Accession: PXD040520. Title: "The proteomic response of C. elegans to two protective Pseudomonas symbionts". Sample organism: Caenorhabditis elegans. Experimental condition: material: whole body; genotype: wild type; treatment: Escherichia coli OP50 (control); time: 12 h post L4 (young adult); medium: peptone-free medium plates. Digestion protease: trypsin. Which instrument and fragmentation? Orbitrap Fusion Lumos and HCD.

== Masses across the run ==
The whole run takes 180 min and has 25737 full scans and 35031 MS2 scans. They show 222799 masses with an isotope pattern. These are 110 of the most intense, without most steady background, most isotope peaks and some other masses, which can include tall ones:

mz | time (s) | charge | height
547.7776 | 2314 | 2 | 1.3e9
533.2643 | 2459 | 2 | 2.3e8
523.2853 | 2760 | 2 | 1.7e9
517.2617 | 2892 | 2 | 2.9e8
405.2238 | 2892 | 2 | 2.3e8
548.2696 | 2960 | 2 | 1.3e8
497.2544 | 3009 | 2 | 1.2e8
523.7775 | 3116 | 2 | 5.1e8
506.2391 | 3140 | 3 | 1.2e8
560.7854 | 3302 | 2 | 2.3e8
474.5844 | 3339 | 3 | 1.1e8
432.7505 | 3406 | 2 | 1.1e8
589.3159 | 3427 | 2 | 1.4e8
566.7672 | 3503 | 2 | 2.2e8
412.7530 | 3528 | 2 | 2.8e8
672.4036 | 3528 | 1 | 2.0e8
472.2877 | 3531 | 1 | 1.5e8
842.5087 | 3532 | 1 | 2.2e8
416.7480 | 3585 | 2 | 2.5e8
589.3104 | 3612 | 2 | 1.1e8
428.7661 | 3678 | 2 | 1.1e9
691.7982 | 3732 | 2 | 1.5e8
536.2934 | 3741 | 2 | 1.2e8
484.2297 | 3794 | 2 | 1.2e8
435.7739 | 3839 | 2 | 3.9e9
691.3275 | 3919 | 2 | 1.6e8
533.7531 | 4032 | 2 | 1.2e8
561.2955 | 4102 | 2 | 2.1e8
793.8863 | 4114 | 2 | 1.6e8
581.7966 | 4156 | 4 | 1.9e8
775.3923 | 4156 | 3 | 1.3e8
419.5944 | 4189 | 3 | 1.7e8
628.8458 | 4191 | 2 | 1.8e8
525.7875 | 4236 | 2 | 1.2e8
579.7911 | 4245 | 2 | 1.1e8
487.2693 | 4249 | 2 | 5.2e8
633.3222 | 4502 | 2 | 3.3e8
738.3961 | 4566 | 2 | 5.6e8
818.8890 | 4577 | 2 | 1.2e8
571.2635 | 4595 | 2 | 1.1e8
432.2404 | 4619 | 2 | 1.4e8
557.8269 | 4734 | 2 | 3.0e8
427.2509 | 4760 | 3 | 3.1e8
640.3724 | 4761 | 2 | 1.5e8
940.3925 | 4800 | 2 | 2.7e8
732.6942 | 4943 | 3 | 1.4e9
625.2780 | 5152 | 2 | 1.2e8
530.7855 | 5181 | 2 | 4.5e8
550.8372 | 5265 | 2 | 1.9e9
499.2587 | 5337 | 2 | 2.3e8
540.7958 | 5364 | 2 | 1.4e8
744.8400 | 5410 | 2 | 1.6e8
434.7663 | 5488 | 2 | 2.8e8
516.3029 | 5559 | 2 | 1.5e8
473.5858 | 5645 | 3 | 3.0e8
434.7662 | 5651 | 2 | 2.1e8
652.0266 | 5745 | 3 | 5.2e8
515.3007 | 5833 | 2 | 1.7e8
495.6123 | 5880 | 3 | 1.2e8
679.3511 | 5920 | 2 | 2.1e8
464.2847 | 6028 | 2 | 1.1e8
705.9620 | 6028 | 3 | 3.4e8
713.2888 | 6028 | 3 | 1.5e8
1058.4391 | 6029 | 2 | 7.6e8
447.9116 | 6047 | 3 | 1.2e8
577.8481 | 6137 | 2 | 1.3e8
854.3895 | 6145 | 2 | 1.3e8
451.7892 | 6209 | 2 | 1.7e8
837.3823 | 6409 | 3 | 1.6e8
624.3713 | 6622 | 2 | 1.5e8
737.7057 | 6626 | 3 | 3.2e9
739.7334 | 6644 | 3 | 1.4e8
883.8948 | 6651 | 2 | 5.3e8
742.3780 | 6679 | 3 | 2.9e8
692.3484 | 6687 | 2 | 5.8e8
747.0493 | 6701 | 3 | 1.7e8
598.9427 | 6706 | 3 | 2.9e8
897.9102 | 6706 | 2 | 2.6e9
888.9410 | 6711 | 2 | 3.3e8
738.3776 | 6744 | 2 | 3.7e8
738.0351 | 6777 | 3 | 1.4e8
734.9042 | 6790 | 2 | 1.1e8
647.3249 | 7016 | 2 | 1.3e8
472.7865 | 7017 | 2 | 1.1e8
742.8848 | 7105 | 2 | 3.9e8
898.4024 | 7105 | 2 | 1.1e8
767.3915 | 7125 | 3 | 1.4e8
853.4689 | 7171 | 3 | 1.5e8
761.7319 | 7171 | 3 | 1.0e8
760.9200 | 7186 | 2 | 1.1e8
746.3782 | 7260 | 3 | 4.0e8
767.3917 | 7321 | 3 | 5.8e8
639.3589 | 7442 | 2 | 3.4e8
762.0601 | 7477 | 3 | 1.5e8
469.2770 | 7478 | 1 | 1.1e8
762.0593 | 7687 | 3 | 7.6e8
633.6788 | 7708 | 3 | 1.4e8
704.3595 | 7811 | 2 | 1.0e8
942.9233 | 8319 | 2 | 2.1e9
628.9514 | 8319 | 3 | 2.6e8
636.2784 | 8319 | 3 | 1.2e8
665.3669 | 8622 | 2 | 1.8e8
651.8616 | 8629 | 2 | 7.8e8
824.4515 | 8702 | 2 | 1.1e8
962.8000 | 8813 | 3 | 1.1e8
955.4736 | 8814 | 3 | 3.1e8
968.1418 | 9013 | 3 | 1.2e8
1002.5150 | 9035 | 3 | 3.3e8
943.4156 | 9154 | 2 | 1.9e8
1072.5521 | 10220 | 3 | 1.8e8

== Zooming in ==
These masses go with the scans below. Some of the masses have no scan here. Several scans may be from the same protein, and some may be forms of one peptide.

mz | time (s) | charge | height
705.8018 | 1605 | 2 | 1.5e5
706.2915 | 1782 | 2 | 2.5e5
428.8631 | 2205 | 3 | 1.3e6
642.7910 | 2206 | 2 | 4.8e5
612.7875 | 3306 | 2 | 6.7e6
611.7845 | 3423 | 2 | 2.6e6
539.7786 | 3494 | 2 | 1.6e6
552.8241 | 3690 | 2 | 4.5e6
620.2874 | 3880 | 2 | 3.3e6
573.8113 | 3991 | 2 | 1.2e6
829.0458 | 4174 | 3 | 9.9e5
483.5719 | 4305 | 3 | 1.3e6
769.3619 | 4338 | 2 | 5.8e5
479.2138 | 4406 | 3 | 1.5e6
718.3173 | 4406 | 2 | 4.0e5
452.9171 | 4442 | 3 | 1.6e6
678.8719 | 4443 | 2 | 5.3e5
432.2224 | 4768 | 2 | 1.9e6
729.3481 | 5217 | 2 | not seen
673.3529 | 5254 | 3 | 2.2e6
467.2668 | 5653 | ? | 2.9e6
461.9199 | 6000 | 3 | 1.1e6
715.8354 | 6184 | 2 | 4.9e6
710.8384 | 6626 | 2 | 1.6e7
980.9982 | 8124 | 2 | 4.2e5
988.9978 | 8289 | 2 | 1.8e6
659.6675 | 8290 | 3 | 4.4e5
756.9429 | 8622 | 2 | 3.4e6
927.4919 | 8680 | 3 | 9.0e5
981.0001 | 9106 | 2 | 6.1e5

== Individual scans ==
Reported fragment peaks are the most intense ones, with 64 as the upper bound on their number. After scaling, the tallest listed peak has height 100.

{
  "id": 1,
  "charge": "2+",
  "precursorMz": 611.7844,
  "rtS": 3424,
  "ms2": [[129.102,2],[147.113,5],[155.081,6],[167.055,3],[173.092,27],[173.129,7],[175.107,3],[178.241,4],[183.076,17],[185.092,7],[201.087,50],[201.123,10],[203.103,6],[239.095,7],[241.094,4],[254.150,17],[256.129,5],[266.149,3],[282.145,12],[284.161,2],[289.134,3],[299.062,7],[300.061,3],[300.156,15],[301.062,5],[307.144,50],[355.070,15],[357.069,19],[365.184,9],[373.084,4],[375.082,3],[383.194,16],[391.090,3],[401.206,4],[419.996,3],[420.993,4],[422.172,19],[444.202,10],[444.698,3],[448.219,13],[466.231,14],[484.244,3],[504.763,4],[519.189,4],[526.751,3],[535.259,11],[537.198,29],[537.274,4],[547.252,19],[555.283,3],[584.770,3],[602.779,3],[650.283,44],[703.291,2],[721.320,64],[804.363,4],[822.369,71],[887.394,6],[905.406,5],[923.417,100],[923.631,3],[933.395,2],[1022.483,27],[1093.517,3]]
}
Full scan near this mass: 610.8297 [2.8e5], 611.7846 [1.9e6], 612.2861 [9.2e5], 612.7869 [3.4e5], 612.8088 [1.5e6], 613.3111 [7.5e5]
Fragment annotation:
y_1 147.113
y_2 307.144
y_3 422.172
y_4 537.198
y_5 650.283
y_6 721.320
y_7 822.369
y_8 923.417
y_9 1022.483
y_10 1093.517
b_2 201.087
b_3 300.156
b_4 401.206
y_1-H2O 129.102
y_2-H2O 289.134
y_4-H2O 519.189
y_7-H2O 804.363
y_8-H2O 905.406
b_2-H2O 183.076
b_3-H2O 282.145
b_4-H2O 383.194
b_5-H2O 484.244
b_6-H2O 555.283
a_2 173.092
p-H2O++ 602.779
internal-VT-CO 173.129
internal-TT-CO 175.107
internal-TT-H2O 185.092
internal-VT 201.123
internal-TT 203.103
internal-DDC(+57.02) 391.090
Suggested sequence: EAVTTALDDC(+57.02)K - 99%

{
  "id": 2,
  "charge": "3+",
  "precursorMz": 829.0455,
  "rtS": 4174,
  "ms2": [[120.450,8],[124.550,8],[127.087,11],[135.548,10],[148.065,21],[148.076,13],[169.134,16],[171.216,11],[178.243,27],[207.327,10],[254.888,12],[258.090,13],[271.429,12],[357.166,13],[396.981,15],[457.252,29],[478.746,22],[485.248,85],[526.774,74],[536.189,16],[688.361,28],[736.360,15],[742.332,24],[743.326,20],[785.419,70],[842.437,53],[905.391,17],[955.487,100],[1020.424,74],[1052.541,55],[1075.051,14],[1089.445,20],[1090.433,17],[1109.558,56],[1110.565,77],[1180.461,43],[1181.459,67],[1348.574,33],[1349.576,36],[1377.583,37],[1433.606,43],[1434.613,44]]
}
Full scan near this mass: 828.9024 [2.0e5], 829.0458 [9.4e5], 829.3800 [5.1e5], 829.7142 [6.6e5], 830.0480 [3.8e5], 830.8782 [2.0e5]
Fragment annotation:
y_7 688.361
y_8 785.419
y_9 842.437
y_10 955.487
y_11 1052.541
y_11++ 526.774
y_12 1109.558
b_5 485.248
b_7 742.332
b_8 905.391
b_9 1020.424
b_10 1180.461
b_13 1433.606
a_5 457.252
internal-PC(+57.02) 258.090
y_12 M+1 1110.565
b_13 M+1 1434.613
Suggested sequence: RDAAAPC(+57.02)YDC(+57.02)PVGPP(+15.99)GPP(+15.99)GNIGSK - 40%; or none of these - 60%

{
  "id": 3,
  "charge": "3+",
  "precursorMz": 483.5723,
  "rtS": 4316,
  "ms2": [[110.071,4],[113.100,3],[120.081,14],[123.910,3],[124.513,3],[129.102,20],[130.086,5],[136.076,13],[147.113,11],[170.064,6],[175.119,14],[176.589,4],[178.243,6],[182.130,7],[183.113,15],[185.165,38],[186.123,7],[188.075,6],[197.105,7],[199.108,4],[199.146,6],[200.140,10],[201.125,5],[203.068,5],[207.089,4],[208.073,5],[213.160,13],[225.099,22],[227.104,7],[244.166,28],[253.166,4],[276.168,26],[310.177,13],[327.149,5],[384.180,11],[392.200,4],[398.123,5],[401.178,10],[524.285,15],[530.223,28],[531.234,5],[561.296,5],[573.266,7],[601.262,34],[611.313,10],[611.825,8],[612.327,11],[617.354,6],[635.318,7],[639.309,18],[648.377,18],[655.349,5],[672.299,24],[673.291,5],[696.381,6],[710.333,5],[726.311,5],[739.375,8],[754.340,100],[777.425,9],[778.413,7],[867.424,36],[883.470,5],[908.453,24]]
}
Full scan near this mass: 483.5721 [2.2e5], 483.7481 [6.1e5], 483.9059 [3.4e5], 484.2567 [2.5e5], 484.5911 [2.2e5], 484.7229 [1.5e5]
Fragment annotation:
y_1 147.113
y_2 244.166
y_6 648.377
y_7 777.425
b_3 401.178
b_4 530.223
b_5 601.262
b_6 672.299
y_1-H2O 129.102
y_1-NH3 130.086
a_5 573.266
immonium F 120.081
Suggested sequence: REDEAAEGFSLPK - 99%

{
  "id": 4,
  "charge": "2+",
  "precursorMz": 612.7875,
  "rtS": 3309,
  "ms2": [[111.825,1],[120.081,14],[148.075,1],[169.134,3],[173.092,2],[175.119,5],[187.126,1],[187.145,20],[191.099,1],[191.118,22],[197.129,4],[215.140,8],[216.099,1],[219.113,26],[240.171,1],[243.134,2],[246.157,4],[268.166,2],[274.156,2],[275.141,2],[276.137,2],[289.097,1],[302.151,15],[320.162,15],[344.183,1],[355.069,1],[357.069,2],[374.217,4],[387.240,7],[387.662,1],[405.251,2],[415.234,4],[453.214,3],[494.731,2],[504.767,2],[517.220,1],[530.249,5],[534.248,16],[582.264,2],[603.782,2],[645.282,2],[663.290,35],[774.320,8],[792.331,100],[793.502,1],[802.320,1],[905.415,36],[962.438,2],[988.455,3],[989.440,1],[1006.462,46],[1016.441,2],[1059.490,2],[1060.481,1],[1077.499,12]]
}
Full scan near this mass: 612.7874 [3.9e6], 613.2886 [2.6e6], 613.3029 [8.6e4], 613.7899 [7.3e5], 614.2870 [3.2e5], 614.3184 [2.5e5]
Fragment annotation:
y_1 175.119
y_2 246.157
y_3 374.217
y_4 534.248
y_5 663.290
y_6 792.331
y_7 905.415
y_7++ 453.214
y_8 1006.462
y_9 1077.499
b_2 219.113
b_3 320.162
y_4-NH3 517.220
y_5-H2O 645.282
y_6-H2O 774.320
y_6-H2O++ 387.662
y_8-H2O 988.455
y_8-NH3 989.440
y_8-H2O++ 494.731
y_9-H2O 1059.490
y_9-NH3 1060.481
y_9-H2O++ 530.249
b_3-H2O 302.151
b_4-H2O 415.234
a_2 191.118
p-H2O++ 603.782
internal-AT 173.092
internal-TI-CO 187.145
internal-TI-H2O 197.129
internal-TI 215.140
internal-IE 243.134
internal-C(+57.02)Q 289.097
internal-TIE 344.183
immonium F 120.081
Suggested sequence: FATIEEC(+57.02)QAR - 99%

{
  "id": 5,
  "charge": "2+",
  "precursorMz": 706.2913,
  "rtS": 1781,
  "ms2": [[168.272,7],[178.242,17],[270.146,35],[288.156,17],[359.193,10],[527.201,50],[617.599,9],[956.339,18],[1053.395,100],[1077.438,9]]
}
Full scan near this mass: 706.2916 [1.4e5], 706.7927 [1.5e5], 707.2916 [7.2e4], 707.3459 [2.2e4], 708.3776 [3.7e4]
Fragment annotation:
y_8 956.339
y_9 1053.395
y_9++ 527.201
b_3 288.156
b_4 359.193
b_3-H2O 270.146
Suggested sequence: SSLAPGGQC(+57.02)C(+57.02)SC(+57.02)K - 90%

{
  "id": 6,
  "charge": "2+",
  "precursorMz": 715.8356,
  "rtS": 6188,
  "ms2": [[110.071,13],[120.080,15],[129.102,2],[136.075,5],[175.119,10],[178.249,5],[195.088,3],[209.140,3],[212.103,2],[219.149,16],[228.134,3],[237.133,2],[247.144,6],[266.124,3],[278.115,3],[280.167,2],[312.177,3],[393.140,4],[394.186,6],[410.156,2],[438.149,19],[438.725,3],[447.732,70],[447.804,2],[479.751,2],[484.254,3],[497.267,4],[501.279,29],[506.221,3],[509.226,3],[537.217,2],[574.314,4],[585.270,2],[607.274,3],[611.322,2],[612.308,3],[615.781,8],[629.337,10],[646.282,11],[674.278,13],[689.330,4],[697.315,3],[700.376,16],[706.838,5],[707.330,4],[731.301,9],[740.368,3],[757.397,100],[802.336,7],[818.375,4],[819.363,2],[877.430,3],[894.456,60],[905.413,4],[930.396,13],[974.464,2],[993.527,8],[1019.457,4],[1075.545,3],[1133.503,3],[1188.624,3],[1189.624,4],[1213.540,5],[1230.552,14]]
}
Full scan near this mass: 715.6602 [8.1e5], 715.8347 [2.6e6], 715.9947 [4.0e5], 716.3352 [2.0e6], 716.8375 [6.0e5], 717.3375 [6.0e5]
Fragment annotation:
y_1 175.119
y_5 501.279
y_6 629.337
y_7 700.376
y_8 757.397
y_9 894.456
y_9++ 447.732
y_10 993.527
y_10++ 497.267
b_3 438.149
b_4 537.217
b_5 674.278
b_6 731.301
b_7 802.336
b_8 930.396
y_5-NH3 484.254
y_6-H2O 611.322
y_6-NH3 612.308
y_8-NH3 740.368
y_9-NH3 877.430
y_9-H2O++ 438.725
a_3 410.156
a_4 509.226
a_5 646.282
p-H2O++ 706.838
p-NH3++ 707.330
internal-HG 195.088
internal-VH-CO 209.140
internal-FV-CO 219.149
internal-VH 237.133
internal-FV 247.144
internal-HGA 266.124
internal-HGAQ 394.186
immonium H 110.071
immonium F 120.080
Suggested sequence: C(+39.99)FFVHGAQPSAAR - 70%; or none of these - 30%

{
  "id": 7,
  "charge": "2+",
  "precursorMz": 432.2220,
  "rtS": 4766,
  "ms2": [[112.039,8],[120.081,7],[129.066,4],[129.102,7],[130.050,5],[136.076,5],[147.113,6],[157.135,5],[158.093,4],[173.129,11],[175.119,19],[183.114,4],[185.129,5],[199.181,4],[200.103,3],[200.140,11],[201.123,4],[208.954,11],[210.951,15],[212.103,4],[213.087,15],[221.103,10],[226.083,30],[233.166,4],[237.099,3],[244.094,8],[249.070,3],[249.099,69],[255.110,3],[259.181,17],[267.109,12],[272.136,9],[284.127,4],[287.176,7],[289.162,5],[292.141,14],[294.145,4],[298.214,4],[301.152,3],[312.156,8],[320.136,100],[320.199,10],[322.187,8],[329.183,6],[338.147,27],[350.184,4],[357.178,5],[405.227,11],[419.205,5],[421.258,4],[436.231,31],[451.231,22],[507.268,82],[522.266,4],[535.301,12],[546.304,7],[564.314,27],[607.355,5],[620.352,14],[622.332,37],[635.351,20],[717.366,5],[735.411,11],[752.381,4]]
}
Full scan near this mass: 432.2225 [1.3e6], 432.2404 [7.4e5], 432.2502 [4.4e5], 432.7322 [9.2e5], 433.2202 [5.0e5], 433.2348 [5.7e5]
Fragment annotation:
y_1 175.119
y_2 289.162
y_3 436.231
y_4 507.268
y_5 620.352
b_1 130.050
b_2 244.094
b_3 357.178
y_1-NH3 158.093
y_2-NH3 272.136
y_3-NH3 419.205
y_6-NH3 717.366
b_2-H2O 226.083
a_3 329.183
immonium F 120.081
Suggested sequence: (+42.01)-SNIAFNR - 99%

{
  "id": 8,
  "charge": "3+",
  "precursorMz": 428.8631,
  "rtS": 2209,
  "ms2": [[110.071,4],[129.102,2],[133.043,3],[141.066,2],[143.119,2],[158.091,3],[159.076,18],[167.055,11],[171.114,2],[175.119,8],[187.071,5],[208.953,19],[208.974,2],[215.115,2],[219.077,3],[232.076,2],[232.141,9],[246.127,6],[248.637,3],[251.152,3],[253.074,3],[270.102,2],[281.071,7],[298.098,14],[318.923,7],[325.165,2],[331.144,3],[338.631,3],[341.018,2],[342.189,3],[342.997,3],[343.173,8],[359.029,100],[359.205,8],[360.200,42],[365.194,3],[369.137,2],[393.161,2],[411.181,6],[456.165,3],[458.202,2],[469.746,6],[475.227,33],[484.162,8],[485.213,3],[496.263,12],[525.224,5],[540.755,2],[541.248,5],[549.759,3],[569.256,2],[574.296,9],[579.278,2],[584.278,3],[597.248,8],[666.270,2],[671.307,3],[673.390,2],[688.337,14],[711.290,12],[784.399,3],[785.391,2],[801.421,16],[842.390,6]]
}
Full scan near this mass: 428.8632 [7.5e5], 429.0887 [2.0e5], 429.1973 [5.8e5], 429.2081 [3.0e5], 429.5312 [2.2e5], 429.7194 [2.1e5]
Fragment annotation:
y_1 175.119
y_2 232.141
y_3 360.200
y_4 475.227
y_5 574.296
y_6 688.337
y_7 801.421
y_8++ 469.746
y_9++ 549.759
b_2 187.071
b_4 484.162
b_5 597.248
b_6 711.290
y_1-NH3 158.091
y_2-NH3 215.115
y_3-H2O 342.189
y_3-NH3 343.173
y_4-NH3 458.202
y_6-NH3 671.307
y_7-NH3 784.399
y_9-H2O++ 540.755
y_9-NH3++ 541.248
a_2 159.076
a_4 456.165
a_5 569.256
internal-AC(+57.02) 232.076
internal-HL 251.152
internal-C(+57.02)H-CO 270.102
internal-C(+57.02)H 298.098
internal-HLN 365.194
internal-AC(+57.02)H 369.137
internal-C(+57.02)HL 411.181
internal-C(+57.02)HLN 525.224
immonium H 110.071
immonium C(cam) 133.043
Suggested sequence: DAC(+57.02)HLNVDQGR - 99%

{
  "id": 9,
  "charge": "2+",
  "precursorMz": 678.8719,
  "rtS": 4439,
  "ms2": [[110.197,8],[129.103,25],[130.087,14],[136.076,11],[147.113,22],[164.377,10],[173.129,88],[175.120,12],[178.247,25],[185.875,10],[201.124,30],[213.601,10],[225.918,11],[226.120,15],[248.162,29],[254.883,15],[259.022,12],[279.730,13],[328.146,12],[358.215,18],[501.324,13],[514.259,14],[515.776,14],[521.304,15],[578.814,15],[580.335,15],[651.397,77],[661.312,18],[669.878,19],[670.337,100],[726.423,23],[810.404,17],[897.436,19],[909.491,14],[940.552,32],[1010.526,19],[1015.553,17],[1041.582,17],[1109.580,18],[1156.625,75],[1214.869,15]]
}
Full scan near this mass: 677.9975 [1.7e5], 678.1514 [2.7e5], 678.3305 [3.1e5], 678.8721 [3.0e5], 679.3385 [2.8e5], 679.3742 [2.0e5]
Fragment annotation:
y_1 147.113
y_2 248.162
y_6 726.423
y_8 940.552
y_9 1041.582
y_9++ 521.304
y_10 1156.625
y_10++ 578.814
b_2 201.124
b_8 897.436
b_9 1010.526
b_10 1109.580
y_1-H2O 129.103
y_1-NH3 130.087
a_2 173.129
p-H2O++ 669.878
Suggested sequence: TVDTTLHEIVTK - 99%

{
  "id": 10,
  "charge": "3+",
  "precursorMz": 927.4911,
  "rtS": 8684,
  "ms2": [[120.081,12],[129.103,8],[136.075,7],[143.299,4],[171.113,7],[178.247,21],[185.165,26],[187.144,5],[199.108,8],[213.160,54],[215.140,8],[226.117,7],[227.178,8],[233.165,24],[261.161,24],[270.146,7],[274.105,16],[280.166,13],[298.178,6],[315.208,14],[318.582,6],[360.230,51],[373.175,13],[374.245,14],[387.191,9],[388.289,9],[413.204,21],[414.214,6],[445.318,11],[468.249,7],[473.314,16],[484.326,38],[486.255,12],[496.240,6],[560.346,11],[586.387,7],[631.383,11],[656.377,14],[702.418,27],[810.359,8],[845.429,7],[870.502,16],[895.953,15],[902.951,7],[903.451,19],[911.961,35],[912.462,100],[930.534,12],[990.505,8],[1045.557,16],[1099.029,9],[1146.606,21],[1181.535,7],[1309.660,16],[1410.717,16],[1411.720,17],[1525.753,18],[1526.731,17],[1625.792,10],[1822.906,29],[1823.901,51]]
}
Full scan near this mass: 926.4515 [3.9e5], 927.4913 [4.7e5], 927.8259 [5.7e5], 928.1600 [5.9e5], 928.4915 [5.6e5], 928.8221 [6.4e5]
Fragment annotation:
y_3 388.289
y_5 560.346
y_6 631.383
y_7 702.418
y_9 930.534
y_10 1045.557
y_11 1146.606
y_12 1309.660
y_13 1410.717
y_14 1525.753
y_17 1822.906
y_17++ 911.961
b_2 213.160
b_3 360.230
b_4 473.314
y_1-H2O 129.103
y_17-H2O++ 902.951
y_17-NH3++ 903.451
a_2 185.165
a_4 445.318
internal-VA 171.113
internal-LT-CO 187.144
internal-PT 199.108
internal-LT 215.140
internal-IL 227.178
internal-LF-CO 233.165
internal-LF 261.161
internal-TDG 274.105
internal-VPT-H2O 280.166
internal-VPT 298.178
internal-TDGV 373.175
internal-LFI 374.245
internal-LTDG 387.191
internal-PTVD 413.204
immonium F 120.081
immonium Y 136.075
y_13 M+1 1411.720
y_17 M+1 1823.901
Suggested sequence: VLFILTDGVPTVDTYTDEVAAGDKLK - 99%

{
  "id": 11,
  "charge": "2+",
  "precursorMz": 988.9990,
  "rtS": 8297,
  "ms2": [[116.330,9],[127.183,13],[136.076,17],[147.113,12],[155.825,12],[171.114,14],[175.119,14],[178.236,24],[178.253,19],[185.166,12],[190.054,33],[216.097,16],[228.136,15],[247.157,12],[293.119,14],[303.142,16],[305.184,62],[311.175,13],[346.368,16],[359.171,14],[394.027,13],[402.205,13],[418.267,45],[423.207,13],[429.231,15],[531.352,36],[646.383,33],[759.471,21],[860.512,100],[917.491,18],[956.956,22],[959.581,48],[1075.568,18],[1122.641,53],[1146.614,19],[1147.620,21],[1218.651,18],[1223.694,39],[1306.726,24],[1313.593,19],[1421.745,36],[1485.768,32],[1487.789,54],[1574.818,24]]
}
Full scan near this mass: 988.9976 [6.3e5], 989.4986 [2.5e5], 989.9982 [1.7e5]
Fragment annotation:
y_1 147.113
y_3 305.184
y_4 418.267
y_5 531.352
y_6 646.383
y_7 759.471
y_8 860.512
y_9 959.581
y_10 1122.641
y_11 1223.694
y_13 1485.768
b_2 171.114
b_3 228.136
y_12-CH4SO 1306.726
b_4-H2O 311.175
internal-GGT 216.097
immonium Y 136.076
Suggested sequence: IGGTYDM(+15.99)TYVTLDILSAK - 99%

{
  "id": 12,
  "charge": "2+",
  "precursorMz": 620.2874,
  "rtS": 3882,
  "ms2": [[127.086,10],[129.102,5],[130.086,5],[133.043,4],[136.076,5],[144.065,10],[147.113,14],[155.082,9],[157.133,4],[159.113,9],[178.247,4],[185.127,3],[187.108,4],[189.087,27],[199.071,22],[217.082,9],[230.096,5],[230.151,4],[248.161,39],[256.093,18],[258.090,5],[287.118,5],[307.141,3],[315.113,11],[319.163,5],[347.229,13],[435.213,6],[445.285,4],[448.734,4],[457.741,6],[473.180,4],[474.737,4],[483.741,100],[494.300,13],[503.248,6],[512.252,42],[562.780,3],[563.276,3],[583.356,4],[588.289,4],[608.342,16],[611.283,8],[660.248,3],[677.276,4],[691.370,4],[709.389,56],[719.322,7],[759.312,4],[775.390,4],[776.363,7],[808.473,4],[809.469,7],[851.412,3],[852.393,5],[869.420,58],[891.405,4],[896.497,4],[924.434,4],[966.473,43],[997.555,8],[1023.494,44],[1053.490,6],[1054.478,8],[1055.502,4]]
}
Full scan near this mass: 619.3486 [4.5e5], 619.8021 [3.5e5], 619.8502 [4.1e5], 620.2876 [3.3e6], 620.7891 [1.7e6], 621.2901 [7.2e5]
Fragment annotation:
y_1 147.113
y_2 248.161
y_3 347.229
y_4 494.300
y_5 608.342
y_6 709.389
y_7 869.420
y_7++ 435.213
y_8 966.473
y_8++ 483.741
y_9 1023.494
y_9++ 512.252
y_10++ 562.780
b_2 217.082
y_1-H2O 129.102
y_1-NH3 130.086
y_2-H2O 230.151
y_7-H2O 851.412
y_7-NH3 852.393
y_8-H2O++ 474.737
y_9-H2O++ 503.248
b_2-H2O 199.071
b_3-H2O 256.093
a_2 189.087
p-H2O++ 611.283
internal-GP-CO 127.086
internal-GP 155.082
internal-PC(+57.02)-CO 230.096
internal-PC(+57.02) 258.090
internal-GPC(+57.02) 315.113
internal-PC(+57.02)TN 473.180
internal-PC(+57.02)TNFV 719.322
immonium C(cam) 133.043
y_10++ M+1 563.276
Suggested sequence: DTGPC(+57.02)TNFVTK - 99%

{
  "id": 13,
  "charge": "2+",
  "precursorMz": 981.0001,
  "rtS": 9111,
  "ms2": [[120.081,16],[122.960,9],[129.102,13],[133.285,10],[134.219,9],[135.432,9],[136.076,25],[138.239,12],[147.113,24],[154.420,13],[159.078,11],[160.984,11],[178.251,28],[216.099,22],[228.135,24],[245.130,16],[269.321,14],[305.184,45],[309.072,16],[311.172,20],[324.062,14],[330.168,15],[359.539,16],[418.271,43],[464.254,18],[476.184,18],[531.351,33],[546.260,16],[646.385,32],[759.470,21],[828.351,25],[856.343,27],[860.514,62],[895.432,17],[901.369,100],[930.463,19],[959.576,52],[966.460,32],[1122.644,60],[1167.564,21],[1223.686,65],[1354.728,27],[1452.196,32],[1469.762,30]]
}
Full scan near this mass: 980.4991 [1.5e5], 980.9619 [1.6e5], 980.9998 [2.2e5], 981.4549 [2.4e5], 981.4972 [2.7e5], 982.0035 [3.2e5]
Against scan 11, the neutral mass is about 16.00 Da lighter. Shared peaks include scan 11's y_4, y_5, y_6, y_7, y_8, y_9, y_10 and y_11. Shifted by that mass: that scan's y_13 to 1469.762.
Fragment annotation:
y_1 147.113
y_3 305.184
y_4 418.271
y_5 531.351
y_6 646.385
y_7 759.470
y_8 860.514
y_9 959.576
y_10 1122.644
y_11 1223.686
y_12 1354.728
y_13 1469.762
b_3 228.135
y_1-H2O 129.102
b_4-H2O 311.172
internal-GT 159.078
internal-GGT 216.099
internal-TLD 330.168
immonium Y 136.076
Suggested sequence: IGGTYDMTYVTLDILSAK - 99%

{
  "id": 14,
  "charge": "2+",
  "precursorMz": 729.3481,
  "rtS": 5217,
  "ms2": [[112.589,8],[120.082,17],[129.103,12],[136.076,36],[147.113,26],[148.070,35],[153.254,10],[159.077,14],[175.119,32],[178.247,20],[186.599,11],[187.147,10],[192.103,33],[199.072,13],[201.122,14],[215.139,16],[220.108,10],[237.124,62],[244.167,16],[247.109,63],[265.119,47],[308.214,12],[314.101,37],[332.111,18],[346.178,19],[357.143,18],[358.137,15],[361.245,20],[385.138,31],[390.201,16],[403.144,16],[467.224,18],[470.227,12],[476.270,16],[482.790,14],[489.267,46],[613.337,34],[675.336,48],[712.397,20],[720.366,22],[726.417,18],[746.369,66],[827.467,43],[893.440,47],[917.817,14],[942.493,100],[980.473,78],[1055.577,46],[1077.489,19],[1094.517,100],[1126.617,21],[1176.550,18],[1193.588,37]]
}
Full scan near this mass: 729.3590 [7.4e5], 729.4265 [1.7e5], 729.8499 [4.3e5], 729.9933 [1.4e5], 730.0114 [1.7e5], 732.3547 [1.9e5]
Fragment annotation:
y_1 147.113
y_3 390.201
y_4 489.267
y_6 675.336
y_7 746.369
y_8 893.440
y_9 980.473
y_10 1094.517
y_11 1193.588
b_2 265.119
y_1-H2O 129.103
y_10-NH3 1077.489
y_11-NH3 1176.550
b_2-H2O 247.109
b_3-H2O 346.178
a_2 237.124
internal-TV 201.122
immonium F 120.082
immonium Y 136.076
Suggested sequence: YTVNSFAADVQDK - 99%

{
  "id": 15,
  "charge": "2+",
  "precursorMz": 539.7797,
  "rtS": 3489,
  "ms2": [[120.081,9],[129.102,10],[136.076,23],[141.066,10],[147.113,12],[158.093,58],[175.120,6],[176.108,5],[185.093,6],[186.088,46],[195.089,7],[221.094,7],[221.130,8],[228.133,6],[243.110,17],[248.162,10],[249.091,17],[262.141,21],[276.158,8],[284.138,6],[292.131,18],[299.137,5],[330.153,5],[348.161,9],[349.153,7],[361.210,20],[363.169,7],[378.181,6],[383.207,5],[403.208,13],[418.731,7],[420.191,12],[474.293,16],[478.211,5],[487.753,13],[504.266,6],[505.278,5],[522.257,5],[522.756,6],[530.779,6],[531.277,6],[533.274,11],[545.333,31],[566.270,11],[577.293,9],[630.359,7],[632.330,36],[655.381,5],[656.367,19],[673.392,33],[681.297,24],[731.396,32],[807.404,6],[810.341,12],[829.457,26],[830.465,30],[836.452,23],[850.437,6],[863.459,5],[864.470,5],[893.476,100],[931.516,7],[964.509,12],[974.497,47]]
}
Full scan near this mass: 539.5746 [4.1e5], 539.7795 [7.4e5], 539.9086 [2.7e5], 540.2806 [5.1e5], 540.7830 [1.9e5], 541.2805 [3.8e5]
Fragment annotation:
y_1 147.113
y_2 262.141
y_3 361.210
y_4 474.293
y_5 545.333
y_6 673.392
y_7 836.452
y_7++ 418.731
y_8 893.476
y_9 964.509
b_2 186.088
b_3 243.110
y_1-H2O 129.102
y_6-H2O 655.381
y_6-NH3 656.367
a_2 158.093
p-H2O++ 530.779
internal-GY 221.094
internal-YQ 292.131
internal-GYQ 349.153
internal-YQA 363.169
internal-AGYQ 420.191
immonium Y 136.076
p-H2O++ M+1 531.277
Suggested sequence: NAGYQALVDK - 99%
Probable second peptide in the scan: GHPWVTEEDYNNR/3 at m/z 539.57, with y_1 175.120, b_2 195.089, y_3 403.208, y_4 566.270, b_5 577.293, y_5 681.297, y_6 810.341

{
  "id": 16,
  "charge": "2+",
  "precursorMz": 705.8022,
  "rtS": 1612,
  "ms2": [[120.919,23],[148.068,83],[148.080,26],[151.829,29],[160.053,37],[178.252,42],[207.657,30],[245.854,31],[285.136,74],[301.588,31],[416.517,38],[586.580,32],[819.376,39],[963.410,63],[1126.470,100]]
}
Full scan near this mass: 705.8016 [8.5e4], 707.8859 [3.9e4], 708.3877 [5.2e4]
Fragment annotation:
y_9 963.410
y_10 1126.470
b_2 285.136
Suggested sequence: FHYGGC(+57.02)QGTNNR - 60%; or none of these - 40%

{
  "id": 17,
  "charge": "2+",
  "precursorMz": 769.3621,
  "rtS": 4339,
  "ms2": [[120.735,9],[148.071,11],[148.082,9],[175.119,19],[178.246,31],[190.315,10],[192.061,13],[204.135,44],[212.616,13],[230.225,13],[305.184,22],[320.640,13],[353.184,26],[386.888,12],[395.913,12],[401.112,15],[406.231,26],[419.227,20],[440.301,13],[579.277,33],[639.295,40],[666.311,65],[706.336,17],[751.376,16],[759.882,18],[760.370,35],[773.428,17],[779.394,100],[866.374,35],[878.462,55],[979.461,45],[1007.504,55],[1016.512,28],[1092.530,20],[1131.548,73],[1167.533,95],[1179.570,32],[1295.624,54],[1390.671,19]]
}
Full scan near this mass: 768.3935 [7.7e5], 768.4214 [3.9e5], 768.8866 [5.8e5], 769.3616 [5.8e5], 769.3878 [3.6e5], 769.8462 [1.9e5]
Fragment annotation:
y_1 175.119
y_5 579.277
y_6 666.311
y_7 779.394
y_8 878.462
y_9 1007.504
y_10 1167.533
y_11-H2O++ 639.295
y_12-H2O 1390.671
b_3-H2O 353.184
p-H2O++ 760.370
Suggested sequence: ELQC(+57.02)EVLSSTSER - 99%

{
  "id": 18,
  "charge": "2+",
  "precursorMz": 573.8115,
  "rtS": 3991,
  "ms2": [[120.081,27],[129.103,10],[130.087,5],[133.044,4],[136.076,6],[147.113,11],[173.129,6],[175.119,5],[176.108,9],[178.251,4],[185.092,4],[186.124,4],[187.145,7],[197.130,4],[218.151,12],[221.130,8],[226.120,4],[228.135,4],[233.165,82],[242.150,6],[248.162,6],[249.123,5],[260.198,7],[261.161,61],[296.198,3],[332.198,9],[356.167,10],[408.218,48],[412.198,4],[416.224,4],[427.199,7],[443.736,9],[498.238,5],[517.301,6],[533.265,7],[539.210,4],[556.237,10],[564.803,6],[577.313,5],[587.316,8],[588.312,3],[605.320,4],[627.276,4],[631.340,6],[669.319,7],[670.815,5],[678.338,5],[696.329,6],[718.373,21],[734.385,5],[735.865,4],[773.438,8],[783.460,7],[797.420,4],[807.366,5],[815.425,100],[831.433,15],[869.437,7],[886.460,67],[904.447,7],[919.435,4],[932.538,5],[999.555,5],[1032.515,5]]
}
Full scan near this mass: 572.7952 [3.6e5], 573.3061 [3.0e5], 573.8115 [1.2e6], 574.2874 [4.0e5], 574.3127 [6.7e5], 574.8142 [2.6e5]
Fragment annotation:
y_1 147.113
y_2 260.198
y_4 517.301
y_5 631.340
y_6 718.373
y_7 815.425
y_7++ 408.218
y_8 886.460
y_8++ 443.736
y_9 999.555
b_2 261.161
b_3 332.198
y_1-H2O 129.103
y_1-NH3 130.087
y_7-H2O 797.420
y_8-NH3 869.437
a_2 233.165
p-H2O++ 564.803
internal-PS 185.092
internal-PSNQE 556.237
internal-PSNQEL 669.319
immonium F 120.081
Suggested sequence: FLAPSNQELK - 99%

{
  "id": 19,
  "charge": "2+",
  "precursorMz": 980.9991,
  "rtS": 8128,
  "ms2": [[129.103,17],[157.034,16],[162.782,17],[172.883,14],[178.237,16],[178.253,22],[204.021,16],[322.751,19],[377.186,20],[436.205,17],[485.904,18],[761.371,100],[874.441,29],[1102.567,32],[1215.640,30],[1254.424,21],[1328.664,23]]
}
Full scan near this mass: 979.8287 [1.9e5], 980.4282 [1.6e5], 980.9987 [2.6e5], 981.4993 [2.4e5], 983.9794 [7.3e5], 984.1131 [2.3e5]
Fragment annotation:
y_4 436.205
y_7 761.371
y_10 1102.567
y_11 1215.640
y_1-H2O 129.103
Suggested sequence: LTSGNC(+57.02)IIDILPEVDSSK - 90%

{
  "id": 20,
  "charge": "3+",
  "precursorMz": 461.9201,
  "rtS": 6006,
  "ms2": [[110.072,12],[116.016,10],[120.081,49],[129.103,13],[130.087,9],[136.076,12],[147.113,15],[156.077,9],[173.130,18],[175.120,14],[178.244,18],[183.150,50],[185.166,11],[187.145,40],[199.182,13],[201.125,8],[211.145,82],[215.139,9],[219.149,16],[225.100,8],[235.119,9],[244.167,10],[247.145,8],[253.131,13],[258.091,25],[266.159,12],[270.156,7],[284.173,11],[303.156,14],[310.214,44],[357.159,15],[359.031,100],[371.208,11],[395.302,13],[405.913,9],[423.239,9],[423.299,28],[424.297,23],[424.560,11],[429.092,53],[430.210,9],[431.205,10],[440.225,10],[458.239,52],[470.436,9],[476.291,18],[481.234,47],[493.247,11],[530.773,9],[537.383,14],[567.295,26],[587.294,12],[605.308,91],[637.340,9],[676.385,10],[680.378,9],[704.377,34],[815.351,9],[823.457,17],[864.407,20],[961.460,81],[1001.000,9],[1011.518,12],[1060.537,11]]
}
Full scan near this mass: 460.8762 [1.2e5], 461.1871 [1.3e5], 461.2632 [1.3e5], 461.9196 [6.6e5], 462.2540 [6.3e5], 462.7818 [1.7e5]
Fragment annotation:
y_1 147.113
y_2 284.173
y_3 371.208
y_4 458.239
y_5 605.308
y_5++ 303.156
y_6 704.377
y_7 864.407
y_8 961.460
y_8++ 481.234
y_9 1060.537
y_9++ 530.773
b_2 211.145
b_4 423.299
b_6 680.378
y_1-H2O 129.103
y_1-NH3 130.087
y_4-H2O 440.225
y_5-H2O 587.294
a_2 183.150
a_4 395.302
internal-VF-CO 219.149
internal-SH 225.100
internal-VF 247.145
internal-PC(+57.02) 258.091
internal-PIV 310.214
internal-VPC(+57.02) 357.159
internal-PIVPC(+57.02) 567.295
immonium H 110.072
immonium F 120.081
Suggested sequence: IPIVPC(+57.02)VFSSHK - 99%

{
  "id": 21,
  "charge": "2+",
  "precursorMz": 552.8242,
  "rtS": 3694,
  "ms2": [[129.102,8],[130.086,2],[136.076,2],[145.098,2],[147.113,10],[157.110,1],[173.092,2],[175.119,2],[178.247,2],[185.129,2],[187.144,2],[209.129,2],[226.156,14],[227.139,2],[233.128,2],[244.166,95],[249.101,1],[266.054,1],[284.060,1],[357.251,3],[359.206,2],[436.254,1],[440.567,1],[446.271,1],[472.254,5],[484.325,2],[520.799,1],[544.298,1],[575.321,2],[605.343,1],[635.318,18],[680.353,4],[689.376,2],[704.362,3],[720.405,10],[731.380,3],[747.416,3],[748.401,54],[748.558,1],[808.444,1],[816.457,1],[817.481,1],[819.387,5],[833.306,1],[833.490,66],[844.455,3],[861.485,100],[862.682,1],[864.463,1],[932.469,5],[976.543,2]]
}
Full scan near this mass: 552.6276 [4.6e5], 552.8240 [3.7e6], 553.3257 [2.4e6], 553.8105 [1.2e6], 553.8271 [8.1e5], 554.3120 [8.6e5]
Fragment annotation:
y_1 147.113
y_2 244.166
y_3 357.251
b_4 472.254
b_5 635.318
b_6 748.401
b_7 861.485
y_1-H2O 129.102
y_1-NH3 130.086
y_2-H2O 226.156
y_2-NH3 227.139
b_6-NH3 731.380
b_7-NH3 844.455
a_6 720.405
a_7 833.490
immonium Y 136.076
Suggested sequence: RVSEYLIPK - 99%

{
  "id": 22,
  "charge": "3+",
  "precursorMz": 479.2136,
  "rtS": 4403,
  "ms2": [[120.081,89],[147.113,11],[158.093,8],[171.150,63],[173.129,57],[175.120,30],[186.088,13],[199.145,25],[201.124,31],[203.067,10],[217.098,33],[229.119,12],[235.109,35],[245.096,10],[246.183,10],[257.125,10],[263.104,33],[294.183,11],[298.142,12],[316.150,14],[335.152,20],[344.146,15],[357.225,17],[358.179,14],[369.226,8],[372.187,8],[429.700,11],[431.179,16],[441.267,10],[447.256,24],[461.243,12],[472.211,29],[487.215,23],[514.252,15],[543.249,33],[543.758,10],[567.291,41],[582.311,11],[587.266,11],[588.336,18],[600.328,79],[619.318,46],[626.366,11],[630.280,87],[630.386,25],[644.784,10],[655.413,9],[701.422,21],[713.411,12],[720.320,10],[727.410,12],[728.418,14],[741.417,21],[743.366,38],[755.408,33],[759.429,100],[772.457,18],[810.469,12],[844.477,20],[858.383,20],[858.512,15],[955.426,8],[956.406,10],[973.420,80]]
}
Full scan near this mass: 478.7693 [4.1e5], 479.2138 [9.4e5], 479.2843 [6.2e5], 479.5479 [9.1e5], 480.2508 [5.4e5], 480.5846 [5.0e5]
Fragment annotation:
y_1 175.120
y_2 335.152
y_3 472.211
y_4 543.249
y_5 630.280
y_6 743.366
y_6++ 372.187
y_7++ 429.700
y_8 973.420
y_8++ 487.215
y_9++ 543.758
y_11++ 644.784
b_2 263.104
y_1-NH3 158.093
b_2-H2O 245.096
a_2 235.109
internal-DSI-H2O 298.142
internal-DSI 316.150
internal-IDD 344.146
internal-DSID 431.179
immonium F 120.081
Suggested sequence: FDSIDDLSAHC(+57.02)R - 99%

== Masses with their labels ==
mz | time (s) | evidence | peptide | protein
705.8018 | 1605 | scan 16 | FHYGGC(+57.02)QGTNNR (uncertain) | mig-6, if the peptide is right
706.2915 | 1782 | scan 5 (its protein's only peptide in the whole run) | SSLAPGGQC(+57.02)C(+57.02)SC(+57.02)K | bli-2 (rests on one peptide)
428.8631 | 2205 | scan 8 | DAC(+57.02)HLNVDQGR | mig-6
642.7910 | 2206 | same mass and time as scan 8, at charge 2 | DAC(+57.02)HLNVDQGR | mig-6
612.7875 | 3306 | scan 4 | FATIEEC(+57.02)QAR | mig-6
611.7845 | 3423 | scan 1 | EAVTTALDDC(+57.02)K | daf-22
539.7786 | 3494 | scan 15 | NAGYQALVDK | ubc-20
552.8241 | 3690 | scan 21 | RVSEYLIPK | ttr-15
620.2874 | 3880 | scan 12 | DTGPC(+57.02)TNFVTK | mig-6
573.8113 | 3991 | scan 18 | FLAPSNQELK | Lysosomal cobalamin transporter (Q9U1P9)
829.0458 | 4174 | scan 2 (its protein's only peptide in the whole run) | RDAAAPC(+57.02)YDC(+57.02)PVGPP(+15.99)GPP(+15.99)GNIGSK (only a guess) | bli-2, if the peptide is right (rests on one peptide)
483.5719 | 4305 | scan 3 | REDEAAEGFSLPK | Lysosomal cobalamin transporter (Q9U1P9)
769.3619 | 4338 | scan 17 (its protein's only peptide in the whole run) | ELQC(+57.02)EVLSSTSER | rpc-2 (rests on one peptide)
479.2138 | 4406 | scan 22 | FDSIDDLSAHC(+57.02)R | acl-1
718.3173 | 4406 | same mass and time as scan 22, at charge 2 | FDSIDDLSAHC(+57.02)R | acl-1
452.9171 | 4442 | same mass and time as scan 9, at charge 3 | TVDTTLHEIVTK | acl-1
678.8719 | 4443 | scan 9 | TVDTTLHEIVTK | acl-1
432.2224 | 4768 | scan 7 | (+42.01)-SNIAFNR | ubc-20
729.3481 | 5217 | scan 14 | YTVNSFAADVQDK | VWFA domain-containing protein (O76836)
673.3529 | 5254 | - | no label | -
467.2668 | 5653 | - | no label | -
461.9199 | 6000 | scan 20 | IPIVPC(+57.02)VFSSHK | acl-1
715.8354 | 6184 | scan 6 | C(+39.99)FFVHGAQPSAAR (uncertain) | mig-6, if the peptide is right
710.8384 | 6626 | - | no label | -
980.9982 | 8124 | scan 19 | LTSGNC(+57.02)IIDILPEVDSSK | acl-1
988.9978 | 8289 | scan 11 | IGGTYDM(+15.99)TYVTLDILSAK | ttr-15
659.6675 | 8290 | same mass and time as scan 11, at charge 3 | IGGTYDM(+15.99)TYVTLDILSAK | ttr-15
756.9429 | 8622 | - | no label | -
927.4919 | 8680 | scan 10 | VLFILTDGVPTVDTYTDEVAAGDKLK | VWFA domain-containing protein (O76836)
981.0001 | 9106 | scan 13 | IGGTYDMTYVTLDILSAK | ttr-15

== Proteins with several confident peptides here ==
- Scans 3 and 18: 2 peptides of Lysosomal cobalamin transporter (CELE_Y87G2A.13, Q9U1P9). These scans cover residues 39-48 and 67-79 of its 468 residues.
- Scans 4, 8 and 12: 3 peptides of Papilin (mig-6, O76840). These scans cover residues 1373-1383, 1452-1462 and 1544-1553 of its 2167 residues. Scans 6 and 16 may belong here too.
- Scans 7 and 15: 2 peptides of UBC core domain-containing protein (ubc-20, Q9TZ69). These scans cover residues 2-8 and 159-168 of its 199 residues.
- Scans 9, 19, 20 and 22: 4 peptides of Putative 1-acyl-sn-glycerol-3-phosphate acyltransferase acl-1 (acl-1, Q93841). These scans cover residues 148-159, 193-204 and 214-243 of its 262 residues.
- Scans 10 and 14: 2 peptides of VWFA domain-containing protein (CELE_T19D12.4, O76836). These scans cover residues 88-100 and 490-515 of its 1028 residues.
- Scans 11, 13 and 21: 2 peptides of Transthyretin-like protein 15 (ttr-15, Q22288). These scans cover residues 97-105 and 108-125 of its 130 residues.